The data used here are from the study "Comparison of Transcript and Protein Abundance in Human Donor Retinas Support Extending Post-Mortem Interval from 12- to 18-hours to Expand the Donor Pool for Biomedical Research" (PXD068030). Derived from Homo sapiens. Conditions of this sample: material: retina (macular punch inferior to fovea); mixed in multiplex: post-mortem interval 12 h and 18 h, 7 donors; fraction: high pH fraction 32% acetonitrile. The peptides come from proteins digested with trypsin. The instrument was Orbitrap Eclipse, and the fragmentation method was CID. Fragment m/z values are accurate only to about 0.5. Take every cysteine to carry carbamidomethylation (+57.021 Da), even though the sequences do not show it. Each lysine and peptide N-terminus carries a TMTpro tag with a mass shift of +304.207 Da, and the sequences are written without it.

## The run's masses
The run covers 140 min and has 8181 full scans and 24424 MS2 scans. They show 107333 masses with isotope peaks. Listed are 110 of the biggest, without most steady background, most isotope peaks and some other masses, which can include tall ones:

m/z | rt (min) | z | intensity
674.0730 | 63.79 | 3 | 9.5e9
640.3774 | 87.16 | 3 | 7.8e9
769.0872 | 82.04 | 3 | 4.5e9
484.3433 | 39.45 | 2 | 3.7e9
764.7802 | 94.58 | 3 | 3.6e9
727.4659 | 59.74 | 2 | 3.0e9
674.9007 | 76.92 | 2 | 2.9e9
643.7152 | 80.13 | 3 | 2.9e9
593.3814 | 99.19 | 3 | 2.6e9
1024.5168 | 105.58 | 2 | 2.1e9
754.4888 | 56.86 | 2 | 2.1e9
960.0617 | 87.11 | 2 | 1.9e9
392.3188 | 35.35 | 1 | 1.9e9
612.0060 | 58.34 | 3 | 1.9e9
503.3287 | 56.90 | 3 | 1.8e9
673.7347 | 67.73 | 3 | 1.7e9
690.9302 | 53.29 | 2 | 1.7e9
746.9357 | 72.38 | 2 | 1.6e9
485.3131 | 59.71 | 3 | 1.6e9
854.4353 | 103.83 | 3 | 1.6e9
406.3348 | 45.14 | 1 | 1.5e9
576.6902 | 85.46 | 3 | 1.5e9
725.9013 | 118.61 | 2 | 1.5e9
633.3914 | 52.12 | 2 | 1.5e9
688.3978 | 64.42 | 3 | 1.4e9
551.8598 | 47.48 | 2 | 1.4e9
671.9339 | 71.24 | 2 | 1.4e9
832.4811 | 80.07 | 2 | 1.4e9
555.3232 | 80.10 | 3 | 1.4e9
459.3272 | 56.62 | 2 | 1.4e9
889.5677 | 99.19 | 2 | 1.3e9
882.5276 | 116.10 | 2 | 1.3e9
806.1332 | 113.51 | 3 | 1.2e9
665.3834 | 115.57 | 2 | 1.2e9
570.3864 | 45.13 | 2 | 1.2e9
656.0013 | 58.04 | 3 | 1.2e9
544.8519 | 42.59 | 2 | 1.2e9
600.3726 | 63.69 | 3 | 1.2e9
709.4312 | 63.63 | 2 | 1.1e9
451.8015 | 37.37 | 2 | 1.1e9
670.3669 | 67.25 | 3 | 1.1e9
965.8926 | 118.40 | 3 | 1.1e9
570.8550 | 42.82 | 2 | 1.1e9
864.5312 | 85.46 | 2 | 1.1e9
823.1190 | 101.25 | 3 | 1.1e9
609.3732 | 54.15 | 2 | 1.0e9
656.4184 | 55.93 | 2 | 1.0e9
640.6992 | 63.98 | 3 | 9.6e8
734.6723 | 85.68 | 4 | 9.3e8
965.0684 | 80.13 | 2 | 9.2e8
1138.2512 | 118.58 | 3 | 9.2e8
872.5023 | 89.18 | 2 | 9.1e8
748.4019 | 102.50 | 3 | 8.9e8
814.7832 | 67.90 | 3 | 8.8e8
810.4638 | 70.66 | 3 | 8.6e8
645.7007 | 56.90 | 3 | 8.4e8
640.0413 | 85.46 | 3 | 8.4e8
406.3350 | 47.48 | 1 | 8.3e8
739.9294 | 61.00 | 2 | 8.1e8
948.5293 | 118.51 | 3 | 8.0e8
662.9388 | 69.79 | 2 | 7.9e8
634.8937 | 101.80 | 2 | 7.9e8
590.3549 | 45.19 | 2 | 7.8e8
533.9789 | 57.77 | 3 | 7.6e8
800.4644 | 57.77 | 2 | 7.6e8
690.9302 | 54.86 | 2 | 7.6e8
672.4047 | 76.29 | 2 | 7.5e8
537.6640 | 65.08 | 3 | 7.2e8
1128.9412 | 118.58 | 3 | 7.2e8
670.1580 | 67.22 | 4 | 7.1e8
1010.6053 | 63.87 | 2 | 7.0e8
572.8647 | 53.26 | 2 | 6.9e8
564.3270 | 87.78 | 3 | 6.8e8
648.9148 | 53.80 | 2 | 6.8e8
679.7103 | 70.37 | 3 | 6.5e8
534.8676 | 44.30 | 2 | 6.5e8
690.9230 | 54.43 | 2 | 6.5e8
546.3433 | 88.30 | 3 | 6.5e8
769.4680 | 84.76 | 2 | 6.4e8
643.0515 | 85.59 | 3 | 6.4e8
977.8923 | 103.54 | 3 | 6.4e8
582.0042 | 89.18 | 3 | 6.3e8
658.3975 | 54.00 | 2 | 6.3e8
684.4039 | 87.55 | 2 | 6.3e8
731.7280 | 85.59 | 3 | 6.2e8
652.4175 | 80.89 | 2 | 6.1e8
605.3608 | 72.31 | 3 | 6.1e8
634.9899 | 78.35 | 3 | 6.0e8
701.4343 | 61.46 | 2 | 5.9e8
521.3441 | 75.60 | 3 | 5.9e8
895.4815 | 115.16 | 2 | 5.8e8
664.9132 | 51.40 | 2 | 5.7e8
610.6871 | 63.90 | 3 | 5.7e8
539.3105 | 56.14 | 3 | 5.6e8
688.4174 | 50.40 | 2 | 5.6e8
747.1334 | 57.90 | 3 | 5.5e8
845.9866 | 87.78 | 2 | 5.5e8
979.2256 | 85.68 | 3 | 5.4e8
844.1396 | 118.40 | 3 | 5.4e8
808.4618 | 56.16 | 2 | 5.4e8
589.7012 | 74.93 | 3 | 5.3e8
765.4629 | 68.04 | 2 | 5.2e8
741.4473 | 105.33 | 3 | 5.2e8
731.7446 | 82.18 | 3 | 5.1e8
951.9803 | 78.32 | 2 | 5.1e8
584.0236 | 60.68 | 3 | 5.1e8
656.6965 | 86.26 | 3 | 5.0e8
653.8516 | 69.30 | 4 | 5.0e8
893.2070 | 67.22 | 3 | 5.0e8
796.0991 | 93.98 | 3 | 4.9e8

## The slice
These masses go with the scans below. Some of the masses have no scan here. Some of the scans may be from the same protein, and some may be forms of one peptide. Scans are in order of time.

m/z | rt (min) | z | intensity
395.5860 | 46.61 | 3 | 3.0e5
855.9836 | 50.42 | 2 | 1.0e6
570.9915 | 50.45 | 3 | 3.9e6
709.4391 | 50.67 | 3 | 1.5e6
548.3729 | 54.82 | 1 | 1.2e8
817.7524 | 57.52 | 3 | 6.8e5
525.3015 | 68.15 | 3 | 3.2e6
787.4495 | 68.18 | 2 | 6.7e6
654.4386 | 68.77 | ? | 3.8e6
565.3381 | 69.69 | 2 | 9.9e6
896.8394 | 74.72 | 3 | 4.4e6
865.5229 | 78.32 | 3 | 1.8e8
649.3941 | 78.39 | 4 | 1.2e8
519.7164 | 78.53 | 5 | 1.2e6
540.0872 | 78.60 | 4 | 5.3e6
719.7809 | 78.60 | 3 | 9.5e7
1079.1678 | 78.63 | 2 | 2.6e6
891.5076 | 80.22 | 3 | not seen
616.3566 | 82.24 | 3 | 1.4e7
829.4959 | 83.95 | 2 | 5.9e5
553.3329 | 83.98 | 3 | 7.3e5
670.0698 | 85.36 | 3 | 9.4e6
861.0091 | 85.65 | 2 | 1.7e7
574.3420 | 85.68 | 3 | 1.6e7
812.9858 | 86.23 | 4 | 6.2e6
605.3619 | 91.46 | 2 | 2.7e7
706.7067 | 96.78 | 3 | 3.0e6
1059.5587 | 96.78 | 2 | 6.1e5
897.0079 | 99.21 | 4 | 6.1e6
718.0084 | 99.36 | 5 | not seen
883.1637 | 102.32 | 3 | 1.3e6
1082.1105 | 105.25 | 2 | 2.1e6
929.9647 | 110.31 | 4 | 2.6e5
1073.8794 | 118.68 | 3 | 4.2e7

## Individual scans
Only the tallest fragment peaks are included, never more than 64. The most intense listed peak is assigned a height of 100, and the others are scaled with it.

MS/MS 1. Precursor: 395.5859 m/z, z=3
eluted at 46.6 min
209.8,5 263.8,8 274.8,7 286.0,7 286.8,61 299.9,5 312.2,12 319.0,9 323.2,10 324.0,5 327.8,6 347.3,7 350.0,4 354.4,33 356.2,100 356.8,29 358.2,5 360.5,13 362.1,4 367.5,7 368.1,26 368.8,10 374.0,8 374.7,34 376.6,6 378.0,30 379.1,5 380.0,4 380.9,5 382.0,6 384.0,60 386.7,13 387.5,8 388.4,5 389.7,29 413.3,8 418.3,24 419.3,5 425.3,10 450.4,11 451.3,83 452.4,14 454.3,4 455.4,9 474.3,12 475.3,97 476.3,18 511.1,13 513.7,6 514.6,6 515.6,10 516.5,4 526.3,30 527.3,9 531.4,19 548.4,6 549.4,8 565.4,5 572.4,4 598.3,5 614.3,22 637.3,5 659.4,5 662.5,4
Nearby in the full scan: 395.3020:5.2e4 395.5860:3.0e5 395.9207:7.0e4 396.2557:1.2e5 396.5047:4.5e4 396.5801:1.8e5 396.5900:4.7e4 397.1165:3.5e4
Top hit: LLQTLHR, 0.95
Fragment annotation: y2 (312.2); y3 (425.3); y4 (526.3); y4++ (263.8); y5++ (327.8); y6++ (384.0); b1 (418.3); b2 (531.4); b3 (659.4); precursor-H2O+++ (389.7); b1 13C (419.3); y4 13C (527.3)

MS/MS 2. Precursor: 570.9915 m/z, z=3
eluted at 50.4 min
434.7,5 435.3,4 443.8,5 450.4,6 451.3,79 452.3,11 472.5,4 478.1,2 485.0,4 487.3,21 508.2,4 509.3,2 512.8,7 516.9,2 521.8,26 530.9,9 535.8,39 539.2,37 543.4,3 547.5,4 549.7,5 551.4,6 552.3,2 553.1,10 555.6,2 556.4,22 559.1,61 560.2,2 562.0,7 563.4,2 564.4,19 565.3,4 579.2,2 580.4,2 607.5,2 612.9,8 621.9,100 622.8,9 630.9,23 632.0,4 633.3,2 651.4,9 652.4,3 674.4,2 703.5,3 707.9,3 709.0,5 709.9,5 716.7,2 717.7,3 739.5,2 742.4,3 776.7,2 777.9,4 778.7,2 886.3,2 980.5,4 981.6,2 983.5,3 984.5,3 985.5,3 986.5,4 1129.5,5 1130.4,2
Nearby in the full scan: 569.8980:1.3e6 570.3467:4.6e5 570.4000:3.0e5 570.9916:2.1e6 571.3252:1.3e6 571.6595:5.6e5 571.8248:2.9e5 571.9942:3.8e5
Top hit: FVSTM(ox)SSSIK, 0.99
Fragment annotation: y1 (451.3); y2 (564.4); y3 (651.4); b2 (551.4); b4 (739.5); b5++ (443.8); b7++ (530.9); b7-H2O++ (521.8); b6++ or y6++ (487.3); b2 13C (552.3); y2 13C (565.3); y3 13C (652.4)

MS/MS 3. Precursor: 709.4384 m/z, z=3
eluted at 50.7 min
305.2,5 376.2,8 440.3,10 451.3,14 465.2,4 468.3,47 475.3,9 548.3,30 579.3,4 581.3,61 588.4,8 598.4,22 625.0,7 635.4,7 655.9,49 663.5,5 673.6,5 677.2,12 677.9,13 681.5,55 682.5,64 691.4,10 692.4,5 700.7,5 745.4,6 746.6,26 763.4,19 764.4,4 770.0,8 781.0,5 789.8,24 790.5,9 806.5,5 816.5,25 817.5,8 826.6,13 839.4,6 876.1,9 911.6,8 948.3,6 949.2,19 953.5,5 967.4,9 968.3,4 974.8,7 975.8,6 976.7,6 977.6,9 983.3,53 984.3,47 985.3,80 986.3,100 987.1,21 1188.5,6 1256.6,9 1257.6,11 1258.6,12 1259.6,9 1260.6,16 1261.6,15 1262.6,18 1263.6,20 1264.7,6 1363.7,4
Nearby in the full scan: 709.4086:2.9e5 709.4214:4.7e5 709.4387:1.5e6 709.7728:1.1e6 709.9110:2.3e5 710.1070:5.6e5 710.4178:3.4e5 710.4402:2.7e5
Top hit: AVLIDKDQSPK, 0.99
Fragment annotation: y1 (451.3); y2 (548.3); y3 (635.4); y4 (763.4); y6++ (655.9); y8++ (770.0); y9++ (826.6); y10++ (876.1); b1 (376.2); b2 (475.3); b3 (588.4); b5 (816.5); b6++ (625.0); b7 (1363.7); b7++ (682.5); b8++ (746.6); b9++ (789.8); y4-H2O (745.4); b9-H2O++ (781.0); y4 13C (764.4); b5 13C (817.5)

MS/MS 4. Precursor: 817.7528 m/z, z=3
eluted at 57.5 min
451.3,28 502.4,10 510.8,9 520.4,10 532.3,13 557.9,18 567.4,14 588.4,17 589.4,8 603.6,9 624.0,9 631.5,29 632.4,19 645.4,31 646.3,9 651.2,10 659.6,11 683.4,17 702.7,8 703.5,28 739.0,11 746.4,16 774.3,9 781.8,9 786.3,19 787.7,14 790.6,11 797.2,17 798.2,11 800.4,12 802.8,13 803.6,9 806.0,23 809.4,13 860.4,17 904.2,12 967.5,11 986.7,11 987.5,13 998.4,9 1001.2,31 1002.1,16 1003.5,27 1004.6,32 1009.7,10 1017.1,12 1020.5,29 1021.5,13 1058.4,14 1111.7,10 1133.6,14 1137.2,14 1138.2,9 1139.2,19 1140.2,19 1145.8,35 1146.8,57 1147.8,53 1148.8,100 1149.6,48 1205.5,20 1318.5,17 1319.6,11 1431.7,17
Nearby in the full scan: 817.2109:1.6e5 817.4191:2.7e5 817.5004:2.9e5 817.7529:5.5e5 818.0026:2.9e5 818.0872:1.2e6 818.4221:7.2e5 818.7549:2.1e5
Top hit: NTYGTGCFLLCNTGHK, 0.99
Fragment annotation: y1 (451.3); y2 (588.4); y3 (645.4); y4 (746.4); y5 (860.4); y6 (1020.5); y6++ (510.8); y7 (1133.6); y7++ (567.4); y8++ (624.0); y11++ (806.0); y15++ (1017.1); b2 (520.4); b3 (683.4); b7 (1058.4); b8 (1205.5); b10 (1431.7); b13++ (904.2); b15++ (1001.2); y6-NH3 (1003.5); y2 13C (589.4); y3 13C (646.3); y6 13C (1021.5)

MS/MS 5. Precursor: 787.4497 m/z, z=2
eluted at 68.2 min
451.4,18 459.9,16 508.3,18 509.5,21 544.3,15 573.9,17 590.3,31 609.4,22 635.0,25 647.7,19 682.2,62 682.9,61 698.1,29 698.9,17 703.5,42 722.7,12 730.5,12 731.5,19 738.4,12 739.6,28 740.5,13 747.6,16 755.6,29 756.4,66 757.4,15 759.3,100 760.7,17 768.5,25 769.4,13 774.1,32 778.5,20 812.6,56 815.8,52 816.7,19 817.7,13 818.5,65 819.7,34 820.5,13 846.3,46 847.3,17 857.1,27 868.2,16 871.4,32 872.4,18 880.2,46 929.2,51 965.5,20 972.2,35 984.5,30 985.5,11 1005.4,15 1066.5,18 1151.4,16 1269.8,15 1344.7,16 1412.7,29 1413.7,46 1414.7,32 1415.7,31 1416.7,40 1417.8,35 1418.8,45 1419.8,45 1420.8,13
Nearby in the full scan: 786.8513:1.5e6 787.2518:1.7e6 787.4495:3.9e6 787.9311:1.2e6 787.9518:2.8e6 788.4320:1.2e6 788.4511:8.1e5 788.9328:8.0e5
Top hit: PGMLDFTGK, 0.99
Fragment annotation: y1 (451.4); y2 (508.3); y3 (609.4); y4 (756.4); y5 (871.4); y6 (984.5); b3 (590.3); b4 (703.5); b5 (818.5); b6 (965.5); b7 (1066.5); y4-H2O (738.4); precursor-H2O++ (778.5); y4 13C (757.4); y5 13C (872.4); y6 13C (985.5)

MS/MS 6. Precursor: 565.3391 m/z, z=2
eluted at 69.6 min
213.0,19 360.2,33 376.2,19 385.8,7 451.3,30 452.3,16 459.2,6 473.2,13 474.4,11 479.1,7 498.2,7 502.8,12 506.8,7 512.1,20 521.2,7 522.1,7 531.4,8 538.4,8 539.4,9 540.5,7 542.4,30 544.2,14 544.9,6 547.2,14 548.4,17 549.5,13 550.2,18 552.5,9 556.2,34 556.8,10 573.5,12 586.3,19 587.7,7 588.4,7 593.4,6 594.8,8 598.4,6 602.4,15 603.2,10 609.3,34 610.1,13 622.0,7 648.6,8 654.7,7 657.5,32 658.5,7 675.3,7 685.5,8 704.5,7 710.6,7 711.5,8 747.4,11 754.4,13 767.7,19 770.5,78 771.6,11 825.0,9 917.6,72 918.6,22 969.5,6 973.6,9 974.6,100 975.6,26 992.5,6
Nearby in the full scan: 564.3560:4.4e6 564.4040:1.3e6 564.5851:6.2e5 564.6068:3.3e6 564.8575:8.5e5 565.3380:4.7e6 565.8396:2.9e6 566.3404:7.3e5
Top hit: APLALFGH, 0.99
Fragment annotation: y2 (213.0); y3 (360.2); y5 (544.2); y7 (754.4); b1 (376.2); b3 (586.3); b5 (770.5); b6 (917.6); b7 (974.6); y4 or b2 (473.2); b4 or y6 (657.5); precursor-H2O++ (556.2); b5 13C (771.6); b6 13C (918.6); b7 13C (975.6)

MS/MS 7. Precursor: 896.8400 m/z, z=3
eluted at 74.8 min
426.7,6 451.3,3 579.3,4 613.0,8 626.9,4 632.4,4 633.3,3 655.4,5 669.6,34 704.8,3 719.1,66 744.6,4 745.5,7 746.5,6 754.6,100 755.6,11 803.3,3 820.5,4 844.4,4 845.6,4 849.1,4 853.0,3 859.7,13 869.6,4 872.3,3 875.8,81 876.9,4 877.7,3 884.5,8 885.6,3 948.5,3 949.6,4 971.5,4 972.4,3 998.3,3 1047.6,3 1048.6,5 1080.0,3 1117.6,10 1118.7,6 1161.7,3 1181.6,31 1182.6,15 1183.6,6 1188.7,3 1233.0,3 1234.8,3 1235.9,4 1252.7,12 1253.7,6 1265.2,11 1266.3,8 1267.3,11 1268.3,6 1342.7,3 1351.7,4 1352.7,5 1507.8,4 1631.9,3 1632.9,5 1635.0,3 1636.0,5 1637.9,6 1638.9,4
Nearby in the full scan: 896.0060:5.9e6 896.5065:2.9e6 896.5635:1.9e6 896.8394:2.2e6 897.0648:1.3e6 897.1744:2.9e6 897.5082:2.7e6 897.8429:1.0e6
Top hit: KDEWGLVAPISPGPLTPM(ox)R, 0.99
Fragment annotation: y8 (884.5); y9 (971.5); y11 (1181.6); y12 (1252.7); y12++ (626.9); y13 (1351.7); b5++ (613.0); b6++ (669.6); b7++ (719.1); b8 (1507.8); b8++ (754.6); b10++ (859.7); y8 13C (885.6); y9 13C (972.4); y11 13C (1182.6); y12 13C (1253.7)

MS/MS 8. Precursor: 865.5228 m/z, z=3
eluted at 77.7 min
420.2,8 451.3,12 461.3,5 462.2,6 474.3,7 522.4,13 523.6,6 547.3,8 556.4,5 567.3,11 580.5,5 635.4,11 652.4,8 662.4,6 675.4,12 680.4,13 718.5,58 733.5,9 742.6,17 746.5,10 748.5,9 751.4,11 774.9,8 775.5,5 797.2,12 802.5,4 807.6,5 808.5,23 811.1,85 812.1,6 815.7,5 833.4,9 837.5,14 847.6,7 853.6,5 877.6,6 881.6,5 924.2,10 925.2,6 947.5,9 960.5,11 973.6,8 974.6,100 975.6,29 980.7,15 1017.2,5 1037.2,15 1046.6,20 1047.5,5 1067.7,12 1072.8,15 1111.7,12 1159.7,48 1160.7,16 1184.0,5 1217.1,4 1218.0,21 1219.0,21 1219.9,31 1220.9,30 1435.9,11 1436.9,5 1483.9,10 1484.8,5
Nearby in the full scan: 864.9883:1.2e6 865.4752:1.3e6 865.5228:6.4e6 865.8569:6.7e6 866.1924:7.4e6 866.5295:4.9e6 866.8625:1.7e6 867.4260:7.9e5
Top hit: GVTIASGGVLPNIHPELLAK, 0.99
Fragment annotation: y1 (451.3); y2 (522.4); y3 (635.4); y4 (748.5); y5 (877.6); y6 (974.6); y7 (1111.7); y7++ (556.4); y10 (1435.9); y10++ (718.5); y11++ (774.9); y14++ (881.6); y16++ (960.5); y17++ (1017.2); y18++ (1067.7); b2 (461.3); b4 (675.4); b5 (746.5); b6 (833.4); b8 (947.5); b9 (1046.6); b10 (1159.7); b10++ (580.5); b13 (1483.9); b13++ (742.6); b14++ (811.1); b16++ (924.2); b17++ (980.7); b18++ (1037.2); b19++ (1072.8); b13-H2O++ (733.5); y6 13C (975.6); b9 13C (1047.5); b10 13C (1160.7); y10 13C (1436.9); b13 13C (1484.8)

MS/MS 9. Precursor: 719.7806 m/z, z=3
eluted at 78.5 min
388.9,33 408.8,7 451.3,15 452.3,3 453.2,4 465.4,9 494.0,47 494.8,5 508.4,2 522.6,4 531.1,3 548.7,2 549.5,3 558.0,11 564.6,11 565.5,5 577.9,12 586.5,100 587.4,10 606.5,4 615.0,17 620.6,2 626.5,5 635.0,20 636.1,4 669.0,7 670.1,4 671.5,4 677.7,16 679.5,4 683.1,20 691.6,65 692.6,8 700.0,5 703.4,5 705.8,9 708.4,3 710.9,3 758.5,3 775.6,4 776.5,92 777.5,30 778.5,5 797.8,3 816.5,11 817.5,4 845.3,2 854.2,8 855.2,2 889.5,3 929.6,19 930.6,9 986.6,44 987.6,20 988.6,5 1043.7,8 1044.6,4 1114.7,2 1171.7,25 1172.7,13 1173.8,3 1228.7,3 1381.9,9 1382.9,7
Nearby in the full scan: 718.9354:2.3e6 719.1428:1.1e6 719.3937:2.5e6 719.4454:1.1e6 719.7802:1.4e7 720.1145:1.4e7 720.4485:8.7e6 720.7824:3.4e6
Top hit: Q(deam)LRLINQPLPDLK, 0.90 or QLR(cit)LINQPLPDLK, 0.10
Positional isomers that this scan does not fully resolve.
Fragment annotation under the best match: y1 (451.3); y2 (564.6); y3 (679.5); y4 (776.5); y4++ (388.9); y5 (889.5); y6 (986.6); y6++ (494.0); y7 (1114.7); y7++ (558.0); y8 (1228.7); y8++ (615.0); y9++ (671.5); b3 (703.4); b4 (816.5); b4++ (408.8); b5 (929.6); b5++ (465.4); b6 (1043.7); b6++ (522.6); b7 (1171.7); b7++ (586.5); b8++ (635.0); b9 (1381.9); b9++ (691.6); b12++ (854.2); y4-H2O (758.5); y1 13C (452.3); y2 13C (565.5); y4 13C (777.5); b4 13C (817.5); b5 13C (930.6); y6 13C (987.6); b6 13C (1044.6); b7 13C (1172.7); b9 13C (1382.9)

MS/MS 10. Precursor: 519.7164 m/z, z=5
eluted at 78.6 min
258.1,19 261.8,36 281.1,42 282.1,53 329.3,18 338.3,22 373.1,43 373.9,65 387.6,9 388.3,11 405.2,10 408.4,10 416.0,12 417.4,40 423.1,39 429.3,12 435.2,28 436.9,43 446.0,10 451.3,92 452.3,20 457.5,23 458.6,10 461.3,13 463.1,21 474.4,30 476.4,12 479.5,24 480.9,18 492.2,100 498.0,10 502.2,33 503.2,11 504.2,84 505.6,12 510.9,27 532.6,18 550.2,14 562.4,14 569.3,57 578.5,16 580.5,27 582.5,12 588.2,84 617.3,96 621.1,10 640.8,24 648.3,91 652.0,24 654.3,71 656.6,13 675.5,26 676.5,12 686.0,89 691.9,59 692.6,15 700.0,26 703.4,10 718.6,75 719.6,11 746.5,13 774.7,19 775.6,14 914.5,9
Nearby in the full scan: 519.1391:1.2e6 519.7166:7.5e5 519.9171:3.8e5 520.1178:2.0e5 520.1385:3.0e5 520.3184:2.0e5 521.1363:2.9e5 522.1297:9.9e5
The same neutral mass as scan 8, at another charge. Recurring here: that scan's b2, b4, b5, b10++, y1 and y10++.
Top hit: GVTIASGGVLPNIHPELLAK, 0.99
Fragment annotation: y1 (451.3); y2++ (261.8); y10++ (718.6); y13+++ (569.3); y14+++ (588.2); b2 (461.3); b3 (562.4); b4 (675.5); b5 (746.5); b10++ (580.5); b12++ (686.0); y1 13C (452.3); b4 13C (676.5)

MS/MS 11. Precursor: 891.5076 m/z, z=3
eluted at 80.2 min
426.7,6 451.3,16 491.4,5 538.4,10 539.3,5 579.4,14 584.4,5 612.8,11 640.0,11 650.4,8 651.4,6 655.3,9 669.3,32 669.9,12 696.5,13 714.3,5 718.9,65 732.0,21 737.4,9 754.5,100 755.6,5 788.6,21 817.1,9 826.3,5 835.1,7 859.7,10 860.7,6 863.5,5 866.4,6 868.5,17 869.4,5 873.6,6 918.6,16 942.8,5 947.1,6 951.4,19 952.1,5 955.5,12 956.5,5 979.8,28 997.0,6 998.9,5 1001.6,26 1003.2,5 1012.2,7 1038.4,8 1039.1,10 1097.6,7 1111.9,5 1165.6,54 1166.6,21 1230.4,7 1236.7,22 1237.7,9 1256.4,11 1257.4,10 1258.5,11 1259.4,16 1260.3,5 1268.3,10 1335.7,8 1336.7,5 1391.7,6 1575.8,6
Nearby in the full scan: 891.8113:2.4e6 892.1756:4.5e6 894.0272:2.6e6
Compared with scan 7, the neutral mass is about 16.00 Da lighter. The peaks in common include scan 7's b5++, b6++, b7++, b8++ and b10++. Moved by the same mass: that scan's y8 to 868.5, y9 to 955.5, y11 to 1165.6, y12 to 1236.7, y13 to 1335.7.
Top hit: KDEWGLVAPISPGPLTPMR, 0.99
Fragment annotation: y6 (714.3); y8 (868.5); y9 (955.5); y11 (1165.6); y12 (1236.7); y13 (1335.7); b1 (737.4); b2++ (426.7); b3++ (491.4); b4++ (584.4); b5++ (612.8); b6++ (669.3); b7++ (718.9); b8++ (754.5); b10++ (859.7); b12++ (951.4); b13++ (979.8); y6-H2O (696.5); y8 13C (869.4); y9 13C (956.5); y11 13C (1166.6); y12 13C (1237.7); y13 13C (1336.7)

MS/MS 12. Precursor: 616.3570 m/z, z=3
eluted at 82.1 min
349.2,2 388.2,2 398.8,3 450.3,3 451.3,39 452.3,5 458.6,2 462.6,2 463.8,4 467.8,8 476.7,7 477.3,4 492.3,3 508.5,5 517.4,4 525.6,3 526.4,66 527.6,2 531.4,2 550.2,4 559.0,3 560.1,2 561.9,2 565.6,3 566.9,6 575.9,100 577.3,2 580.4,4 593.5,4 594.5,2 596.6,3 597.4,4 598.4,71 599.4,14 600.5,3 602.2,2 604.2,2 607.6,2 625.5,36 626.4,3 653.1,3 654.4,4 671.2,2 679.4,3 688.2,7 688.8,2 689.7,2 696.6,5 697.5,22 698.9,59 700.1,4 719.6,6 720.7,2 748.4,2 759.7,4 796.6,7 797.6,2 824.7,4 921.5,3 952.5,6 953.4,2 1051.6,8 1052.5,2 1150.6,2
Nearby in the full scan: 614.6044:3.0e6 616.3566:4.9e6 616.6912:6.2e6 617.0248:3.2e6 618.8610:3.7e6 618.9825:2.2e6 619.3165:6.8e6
Top hit: ATN(deam)SSWVVVFK, 0.95
Fragment annotation: y1 (451.3); y2 (598.4); y3 (697.5); y4 (796.6); b2 (477.3); b4 (679.4); b6 (952.5); b7 (1051.6); b7++ (526.4); b8 (1150.6); b8++ (575.9); b9++ (625.5); b10++ (698.9); y2-H2O (580.4); y1 13C (452.3); y2 13C (599.4); y4 13C (797.6); b6 13C (953.4); b7 13C (1052.5)

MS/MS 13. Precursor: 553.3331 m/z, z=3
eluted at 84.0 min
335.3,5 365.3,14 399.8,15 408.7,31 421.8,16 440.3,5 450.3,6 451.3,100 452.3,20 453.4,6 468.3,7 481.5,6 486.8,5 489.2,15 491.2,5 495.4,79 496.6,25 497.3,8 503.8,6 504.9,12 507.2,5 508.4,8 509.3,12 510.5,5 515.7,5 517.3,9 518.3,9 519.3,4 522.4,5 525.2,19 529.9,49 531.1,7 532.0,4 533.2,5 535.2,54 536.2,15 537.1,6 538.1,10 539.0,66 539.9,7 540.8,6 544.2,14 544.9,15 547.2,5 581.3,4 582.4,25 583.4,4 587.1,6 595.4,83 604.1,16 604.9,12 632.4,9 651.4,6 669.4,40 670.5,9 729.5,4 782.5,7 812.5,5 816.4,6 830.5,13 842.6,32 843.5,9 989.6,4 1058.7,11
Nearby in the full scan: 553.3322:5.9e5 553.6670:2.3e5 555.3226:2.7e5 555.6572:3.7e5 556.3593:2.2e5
Top hit: LVDPLFSMK, 0.99
Fragment annotation: y1 (451.3); y2 (582.4); y3 (669.4); y3++ (335.3); y4 (816.4); y4++ (408.7); b2 (517.3); b3 (632.4); b4 (729.5); b4++ (365.3); b5 (842.6); b5++ (421.8); b6 (989.6); b6++ (495.4); b7++ (539.0); y3-H2O (651.4); y4-H2O++ (399.8); y6-H2O++ (504.9); b7-H2O (1058.7); b7-H2O++ (529.9); b8-H2O++ (595.4); a2 (489.2); y1 13C (452.3); y2 13C (583.4); y3 13C (670.5); b5 13C (843.5)

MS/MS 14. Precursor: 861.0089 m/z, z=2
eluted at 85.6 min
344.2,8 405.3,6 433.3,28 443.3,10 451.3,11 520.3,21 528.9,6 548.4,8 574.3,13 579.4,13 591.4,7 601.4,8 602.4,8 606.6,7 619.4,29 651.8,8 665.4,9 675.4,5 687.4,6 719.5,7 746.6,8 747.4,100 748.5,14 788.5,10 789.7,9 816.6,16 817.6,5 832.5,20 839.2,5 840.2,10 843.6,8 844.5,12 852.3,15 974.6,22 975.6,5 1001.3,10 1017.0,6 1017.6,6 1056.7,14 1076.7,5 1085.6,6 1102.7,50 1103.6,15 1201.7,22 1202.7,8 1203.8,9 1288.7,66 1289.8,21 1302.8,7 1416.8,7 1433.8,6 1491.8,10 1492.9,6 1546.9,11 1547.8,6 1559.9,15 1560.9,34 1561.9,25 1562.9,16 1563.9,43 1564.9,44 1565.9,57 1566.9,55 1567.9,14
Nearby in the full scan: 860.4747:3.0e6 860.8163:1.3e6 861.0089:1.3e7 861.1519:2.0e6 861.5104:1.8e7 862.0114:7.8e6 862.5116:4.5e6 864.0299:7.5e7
Top hit: QSVQIPVFVMIR, 0.99
Fragment annotation: y5 (665.4); y8 (974.6); y9 (1102.7); y10 (1201.7); y11 (1288.7); b1 (433.3); b2 (520.3); b3 (619.4); b4 (747.4); b7 (1056.7); b8 (1203.8); b9 (1302.8); b10 (1433.8); b11 (1546.9); y7-NH3 (844.5); y9-NH3 (1085.6); b3-H2O (601.4); b5-NH3 (843.6); b10-NH3 (1416.8); a1 (405.3); a3 (591.4); a4 (719.5); a5 (832.5); precursor-H2O++ (852.3); b4 13C (748.5); y8 13C (975.6); y9 13C (1103.6); y10 13C (1202.7); y11 13C (1289.8); b11 13C (1547.8)

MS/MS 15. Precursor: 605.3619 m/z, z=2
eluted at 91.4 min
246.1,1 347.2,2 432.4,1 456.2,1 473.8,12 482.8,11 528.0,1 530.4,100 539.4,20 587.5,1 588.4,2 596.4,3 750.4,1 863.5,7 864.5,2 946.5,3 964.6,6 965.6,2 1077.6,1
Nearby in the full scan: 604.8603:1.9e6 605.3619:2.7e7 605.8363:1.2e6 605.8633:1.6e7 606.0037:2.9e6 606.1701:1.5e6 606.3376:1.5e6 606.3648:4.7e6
Top hit: FLNALTLN, 0.90
Fragment annotation: y2 (246.1); y3 (347.2); b4 (750.4); b5 (863.5); b6 (964.6); b7 (1077.6); b6-H2O (946.5); precursor-H2O++ (596.4); b5 13C (864.5); b6 13C (965.6)

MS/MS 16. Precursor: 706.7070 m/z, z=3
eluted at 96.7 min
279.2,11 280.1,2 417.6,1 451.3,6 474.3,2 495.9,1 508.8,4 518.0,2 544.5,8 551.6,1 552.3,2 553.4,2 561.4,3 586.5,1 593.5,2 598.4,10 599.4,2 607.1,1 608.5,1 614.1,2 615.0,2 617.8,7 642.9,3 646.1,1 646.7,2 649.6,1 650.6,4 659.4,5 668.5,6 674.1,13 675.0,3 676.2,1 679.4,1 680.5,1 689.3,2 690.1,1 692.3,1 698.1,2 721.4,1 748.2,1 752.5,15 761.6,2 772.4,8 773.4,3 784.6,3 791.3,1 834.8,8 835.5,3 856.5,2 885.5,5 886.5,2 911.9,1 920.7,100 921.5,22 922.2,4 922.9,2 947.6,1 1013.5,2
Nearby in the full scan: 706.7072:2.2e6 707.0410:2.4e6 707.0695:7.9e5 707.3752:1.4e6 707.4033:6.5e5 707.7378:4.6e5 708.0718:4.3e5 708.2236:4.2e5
Top hit: MIGDILSAQLPHMQPY, 0.99
Fragment annotation: y2 (279.2); y6 (772.4); y7 (885.5); y11++ (642.9); b8++ (553.4); b10++ (674.1); b13++ (856.5); b14++ (920.7); b8-H2O++ (544.5); y6 13C (773.4); y7 13C (886.5)

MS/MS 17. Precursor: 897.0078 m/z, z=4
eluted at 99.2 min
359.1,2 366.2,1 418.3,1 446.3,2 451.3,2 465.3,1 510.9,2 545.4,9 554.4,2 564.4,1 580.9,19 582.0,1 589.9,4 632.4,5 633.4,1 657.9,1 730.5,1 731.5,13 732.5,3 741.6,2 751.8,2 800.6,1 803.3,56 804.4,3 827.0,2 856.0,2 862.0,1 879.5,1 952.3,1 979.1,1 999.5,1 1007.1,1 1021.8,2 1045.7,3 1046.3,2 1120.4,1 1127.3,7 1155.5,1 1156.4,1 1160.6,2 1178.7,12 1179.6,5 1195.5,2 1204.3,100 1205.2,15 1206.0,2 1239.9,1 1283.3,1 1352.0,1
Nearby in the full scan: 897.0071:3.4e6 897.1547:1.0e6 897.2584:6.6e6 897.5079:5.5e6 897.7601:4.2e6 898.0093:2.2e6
Top hit: LTLVCESAPGPITMDLTGDLEALKK, 0.90
Fragment annotation: y1 (451.3); y8++ (741.6); y15++ (1127.3); y17++ (1204.3); y17+++ (803.3); y18+++ (827.0); b3 (632.4); b4 (731.5); b6++ (510.9); b8 (1178.7); b7-H2O++ (545.4); b8-H2O++ (580.9); b3 13C (633.4); b4 13C (732.5); b8 13C (1179.6)

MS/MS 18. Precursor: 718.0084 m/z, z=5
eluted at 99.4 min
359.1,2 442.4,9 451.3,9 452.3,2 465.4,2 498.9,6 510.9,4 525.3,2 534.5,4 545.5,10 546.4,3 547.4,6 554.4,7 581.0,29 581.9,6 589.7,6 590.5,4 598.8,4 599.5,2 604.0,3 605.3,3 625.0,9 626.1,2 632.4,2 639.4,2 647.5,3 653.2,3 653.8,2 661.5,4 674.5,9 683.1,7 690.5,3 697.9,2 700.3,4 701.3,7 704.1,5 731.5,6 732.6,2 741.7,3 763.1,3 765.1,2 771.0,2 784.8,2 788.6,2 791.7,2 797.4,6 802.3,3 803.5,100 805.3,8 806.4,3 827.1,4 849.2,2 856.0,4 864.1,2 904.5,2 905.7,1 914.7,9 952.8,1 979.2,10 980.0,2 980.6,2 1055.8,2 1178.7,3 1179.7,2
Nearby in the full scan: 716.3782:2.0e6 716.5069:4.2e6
Top hit: LTLVCESAPGPITMDLTGDLEALKK via the M+1 peak, 0.99
Fragment annotation: y1 (451.3); y2++ (442.4); y17+++ (803.5); b3 (632.4); b4 (731.5); y22-H2O+++ (979.2); y1 13C (452.3); b4 13C (732.6)

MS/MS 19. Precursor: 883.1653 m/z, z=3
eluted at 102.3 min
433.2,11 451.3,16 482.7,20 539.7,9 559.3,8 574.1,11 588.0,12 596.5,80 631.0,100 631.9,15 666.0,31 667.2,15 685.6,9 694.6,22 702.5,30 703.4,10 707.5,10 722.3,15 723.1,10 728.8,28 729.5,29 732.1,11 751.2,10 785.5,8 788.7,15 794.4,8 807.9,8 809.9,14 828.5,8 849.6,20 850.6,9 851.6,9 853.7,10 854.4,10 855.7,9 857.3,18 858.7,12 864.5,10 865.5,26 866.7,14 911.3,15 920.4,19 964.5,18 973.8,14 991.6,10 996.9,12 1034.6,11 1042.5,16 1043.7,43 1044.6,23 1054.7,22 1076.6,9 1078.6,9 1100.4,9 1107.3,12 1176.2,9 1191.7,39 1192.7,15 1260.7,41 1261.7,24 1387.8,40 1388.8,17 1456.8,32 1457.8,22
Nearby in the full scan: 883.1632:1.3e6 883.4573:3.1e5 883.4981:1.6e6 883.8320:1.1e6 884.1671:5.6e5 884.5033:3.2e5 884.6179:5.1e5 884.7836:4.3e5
Top hit: DTSSVAVNLPVPSGVAFPAVFLR, 0.90
Fragment annotation: y6 (702.5); y7 (849.6); y8 (920.4); y10 (1076.6); y12 (1260.7); y12++ (631.0); y14 (1456.8); y14++ (728.8); y15++ (785.5); b5 (794.4); b6 (865.5); b7 (964.5); b8 (1078.6); b9 (1191.7); b9++ (596.5); b11 (1387.8); b11++ (694.6); b15++ (864.5); b17++ (973.8); b20++ (1107.3); y6 13C (703.4); y7 13C (850.6); b9 13C (1192.7); y12 13C (1261.7); b11 13C (1388.8); y14 13C (1457.8)

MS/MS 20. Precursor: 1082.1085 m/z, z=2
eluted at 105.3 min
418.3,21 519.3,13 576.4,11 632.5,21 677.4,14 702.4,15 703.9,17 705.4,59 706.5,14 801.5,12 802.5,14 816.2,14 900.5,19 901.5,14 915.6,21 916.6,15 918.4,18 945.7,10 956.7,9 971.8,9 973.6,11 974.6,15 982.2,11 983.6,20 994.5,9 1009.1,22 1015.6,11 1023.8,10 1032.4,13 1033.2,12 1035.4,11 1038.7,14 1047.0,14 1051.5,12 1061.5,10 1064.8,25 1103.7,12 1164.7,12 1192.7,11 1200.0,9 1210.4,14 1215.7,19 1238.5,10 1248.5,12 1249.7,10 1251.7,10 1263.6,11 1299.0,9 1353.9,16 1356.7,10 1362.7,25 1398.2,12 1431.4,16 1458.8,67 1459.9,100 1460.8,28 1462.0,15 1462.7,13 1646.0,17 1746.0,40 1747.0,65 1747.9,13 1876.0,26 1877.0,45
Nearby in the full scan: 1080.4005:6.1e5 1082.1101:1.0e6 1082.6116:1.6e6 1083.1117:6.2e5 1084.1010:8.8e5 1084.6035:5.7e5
Top hit: ITGEPLYNAVVWLDLR, 0.65 or LTGEPLYNAVVWLDLR, 0.35
These differ only by I and L, which have the same mass.
Fragment annotation under the best match: y5 (702.4); y6 (801.5); y7 (900.5); y12 (1458.8); y15 (1746.0); b1 (418.3); b2 (519.3); b3 (576.4); b4 (705.4); b5 (802.5); b6 (915.6); b8 (1192.7); b9 (1263.6); b10 (1362.7); b14 (1876.0); a4 (677.4); b4 13C (706.5); b6 13C (916.6)

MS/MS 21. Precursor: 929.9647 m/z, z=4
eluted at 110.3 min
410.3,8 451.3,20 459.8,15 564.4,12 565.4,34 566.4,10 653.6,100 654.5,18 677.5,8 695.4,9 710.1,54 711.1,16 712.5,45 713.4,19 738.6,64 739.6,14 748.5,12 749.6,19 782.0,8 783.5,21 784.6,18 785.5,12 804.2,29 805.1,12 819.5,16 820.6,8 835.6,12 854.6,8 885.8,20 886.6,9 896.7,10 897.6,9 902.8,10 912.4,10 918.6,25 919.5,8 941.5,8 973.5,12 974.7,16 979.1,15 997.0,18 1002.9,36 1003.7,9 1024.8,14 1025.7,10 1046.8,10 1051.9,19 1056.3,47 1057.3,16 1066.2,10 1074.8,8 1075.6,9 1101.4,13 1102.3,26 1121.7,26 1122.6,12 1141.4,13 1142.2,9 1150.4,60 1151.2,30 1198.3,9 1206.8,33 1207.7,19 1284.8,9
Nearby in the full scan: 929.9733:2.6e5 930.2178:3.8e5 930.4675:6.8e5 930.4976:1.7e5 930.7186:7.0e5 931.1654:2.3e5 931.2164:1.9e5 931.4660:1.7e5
Top hit: STALAAVCQVIGMYDYTAQNDDELAFNK, 0.99
Fragment annotation: y1 (451.3); y2 (565.4); y3 (712.5); y4 (783.5); y5 (896.7); y10++ (749.6); y12++ (835.6); y14++ (974.7); y15++ (1056.3); y16++ (1121.7); y17++ (1150.4); y18++ (1206.8); b3 (564.4); b4 (677.5); b5 (748.5); b6 (819.5); b7 (918.6); b10++ (653.6); b11++ (710.1); b12++ (738.6); b14++ (885.8); b16++ (1024.8); y3-NH3 (695.4); b17-H2O++ (1066.2); y2 13C (566.4); y3 13C (713.4); b6 13C (820.6); b7 13C (919.5)

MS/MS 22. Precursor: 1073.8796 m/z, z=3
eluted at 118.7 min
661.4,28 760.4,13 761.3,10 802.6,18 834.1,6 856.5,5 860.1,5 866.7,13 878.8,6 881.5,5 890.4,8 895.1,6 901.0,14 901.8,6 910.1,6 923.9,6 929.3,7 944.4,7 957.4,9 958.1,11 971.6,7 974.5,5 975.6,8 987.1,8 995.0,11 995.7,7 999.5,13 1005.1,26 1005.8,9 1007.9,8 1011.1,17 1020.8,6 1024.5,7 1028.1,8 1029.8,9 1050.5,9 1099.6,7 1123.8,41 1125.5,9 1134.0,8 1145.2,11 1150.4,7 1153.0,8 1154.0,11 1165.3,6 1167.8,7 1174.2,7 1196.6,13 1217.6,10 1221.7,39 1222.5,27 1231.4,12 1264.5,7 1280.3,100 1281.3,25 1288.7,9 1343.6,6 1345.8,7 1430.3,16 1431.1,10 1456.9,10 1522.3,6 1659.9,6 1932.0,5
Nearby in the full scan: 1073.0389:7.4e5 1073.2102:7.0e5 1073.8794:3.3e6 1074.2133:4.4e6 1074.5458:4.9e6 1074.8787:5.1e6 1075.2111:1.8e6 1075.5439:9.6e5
Top hit: not identified

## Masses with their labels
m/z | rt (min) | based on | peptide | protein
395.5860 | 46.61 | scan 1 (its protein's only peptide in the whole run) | LLQTLHR | ZFYVE26 (rests on one peptide)
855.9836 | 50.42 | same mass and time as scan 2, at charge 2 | FVSTM(ox)SSSIK | MACROH2A1
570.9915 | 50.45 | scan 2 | FVSTM(ox)SSSIK | MACROH2A1
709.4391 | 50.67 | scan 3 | AVLIDKDQSPK | HIBCH
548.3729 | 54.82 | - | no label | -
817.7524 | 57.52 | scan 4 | NTYGTGCFLLCNTGHK | GK (or a close relative)
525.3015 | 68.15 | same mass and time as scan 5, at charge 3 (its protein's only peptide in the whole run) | PGMLDFTGK | DBI (rests on one peptide)
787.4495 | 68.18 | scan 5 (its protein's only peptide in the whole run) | PGMLDFTGK | DBI (rests on one peptide)
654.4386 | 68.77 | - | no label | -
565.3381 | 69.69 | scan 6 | APLALFGH | MAP2
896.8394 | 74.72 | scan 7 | KDEWGLVAPISPGPLTPM(ox)R | MAP2
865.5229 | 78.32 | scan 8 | GVTIASGGVLPNIHPELLAK | MACROH2A1
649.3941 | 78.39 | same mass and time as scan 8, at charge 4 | GVTIASGGVLPNIHPELLAK | MACROH2A1
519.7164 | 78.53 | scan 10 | GVTIASGGVLPNIHPELLAK | MACROH2A1
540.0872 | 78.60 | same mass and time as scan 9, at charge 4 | Q(deam)LRLINQPLPDLK (site uncertain) | MAP2
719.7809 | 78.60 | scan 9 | Q(deam)LRLINQPLPDLK (site uncertain) | MAP2
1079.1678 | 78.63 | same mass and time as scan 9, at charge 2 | Q(deam)LRLINQPLPDLK (site uncertain) | MAP2
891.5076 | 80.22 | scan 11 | KDEWGLVAPISPGPLTPMR | MAP2
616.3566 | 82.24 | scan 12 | ATN(deam)SSWVVVFK | SNAP91
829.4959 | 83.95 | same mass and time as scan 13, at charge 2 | LVDPLFSMK | GNPDA2
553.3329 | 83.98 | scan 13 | LVDPLFSMK | GNPDA2
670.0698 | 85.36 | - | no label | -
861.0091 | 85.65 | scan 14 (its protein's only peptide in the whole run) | QSVQIPVFVMIR | CUTC (rests on one peptide)
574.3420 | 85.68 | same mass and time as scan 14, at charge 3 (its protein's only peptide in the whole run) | QSVQIPVFVMIR | CUTC (rests on one peptide)
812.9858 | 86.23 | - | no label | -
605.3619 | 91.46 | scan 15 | FLNALTLN | HIBCH
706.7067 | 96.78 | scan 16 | MIGDILSAQLPHMQPY | ITSN1
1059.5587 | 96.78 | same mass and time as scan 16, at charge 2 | MIGDILSAQLPHMQPY | ITSN1
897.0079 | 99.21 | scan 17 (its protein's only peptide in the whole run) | LTLVCESAPGPITMDLTGDLEALKK | ARHGDIB (rests on one peptide)
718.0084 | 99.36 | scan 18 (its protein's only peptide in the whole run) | LTLVCESAPGPITMDLTGDLEALKK via the M+1 peak | ARHGDIB (rests on one peptide)
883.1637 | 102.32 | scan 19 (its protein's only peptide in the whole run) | DTSSVAVNLPVPSGVAFPAVFLR | RPAP1 (rests on one peptide)
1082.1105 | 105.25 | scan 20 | ITGEPLYNAVVWLDLR (I or L uncertain) | GK (or a close relative)
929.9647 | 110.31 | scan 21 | STALAAVCQVIGMYDYTAQNDDELAFNK | ITSN1
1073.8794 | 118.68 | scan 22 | no label | -

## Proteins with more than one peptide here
- Scans 2, 8 and 10: 2 peptides of Core histone macro-H2A.1 (MACROH2A1, O75367). These scans cover residues 97-116 and 335-344 of its 369 residues.
- Scans 3 and 15: 2 peptides of 3-hydroxyisobutyryl-CoA hydrolase, mitochondrial (HIBCH, Q6NVY1). These scans cover residues 56-63 and 348-358 of its 386 residues.
- Scans 4 and 20: 2 peptides of Glycerol kinase (GK, P32189). These scans cover residues 103-118 and 283-298 of its 559 residues. Each could also come from a close relative.
- Scans 6, 7, 9 and 11: 3 peptides of Microtubule-associated protein 2 (MAP2, P11137). These scans cover residues 221-228, 275-293 and 1659-1671 of its 1827 residues.
- Scans 16 and 21: 2 peptides of Intersectin-1 (ITSN1, Q15811). These scans cover residues 1151-1178 and 1314-1329 of its 1721 residues.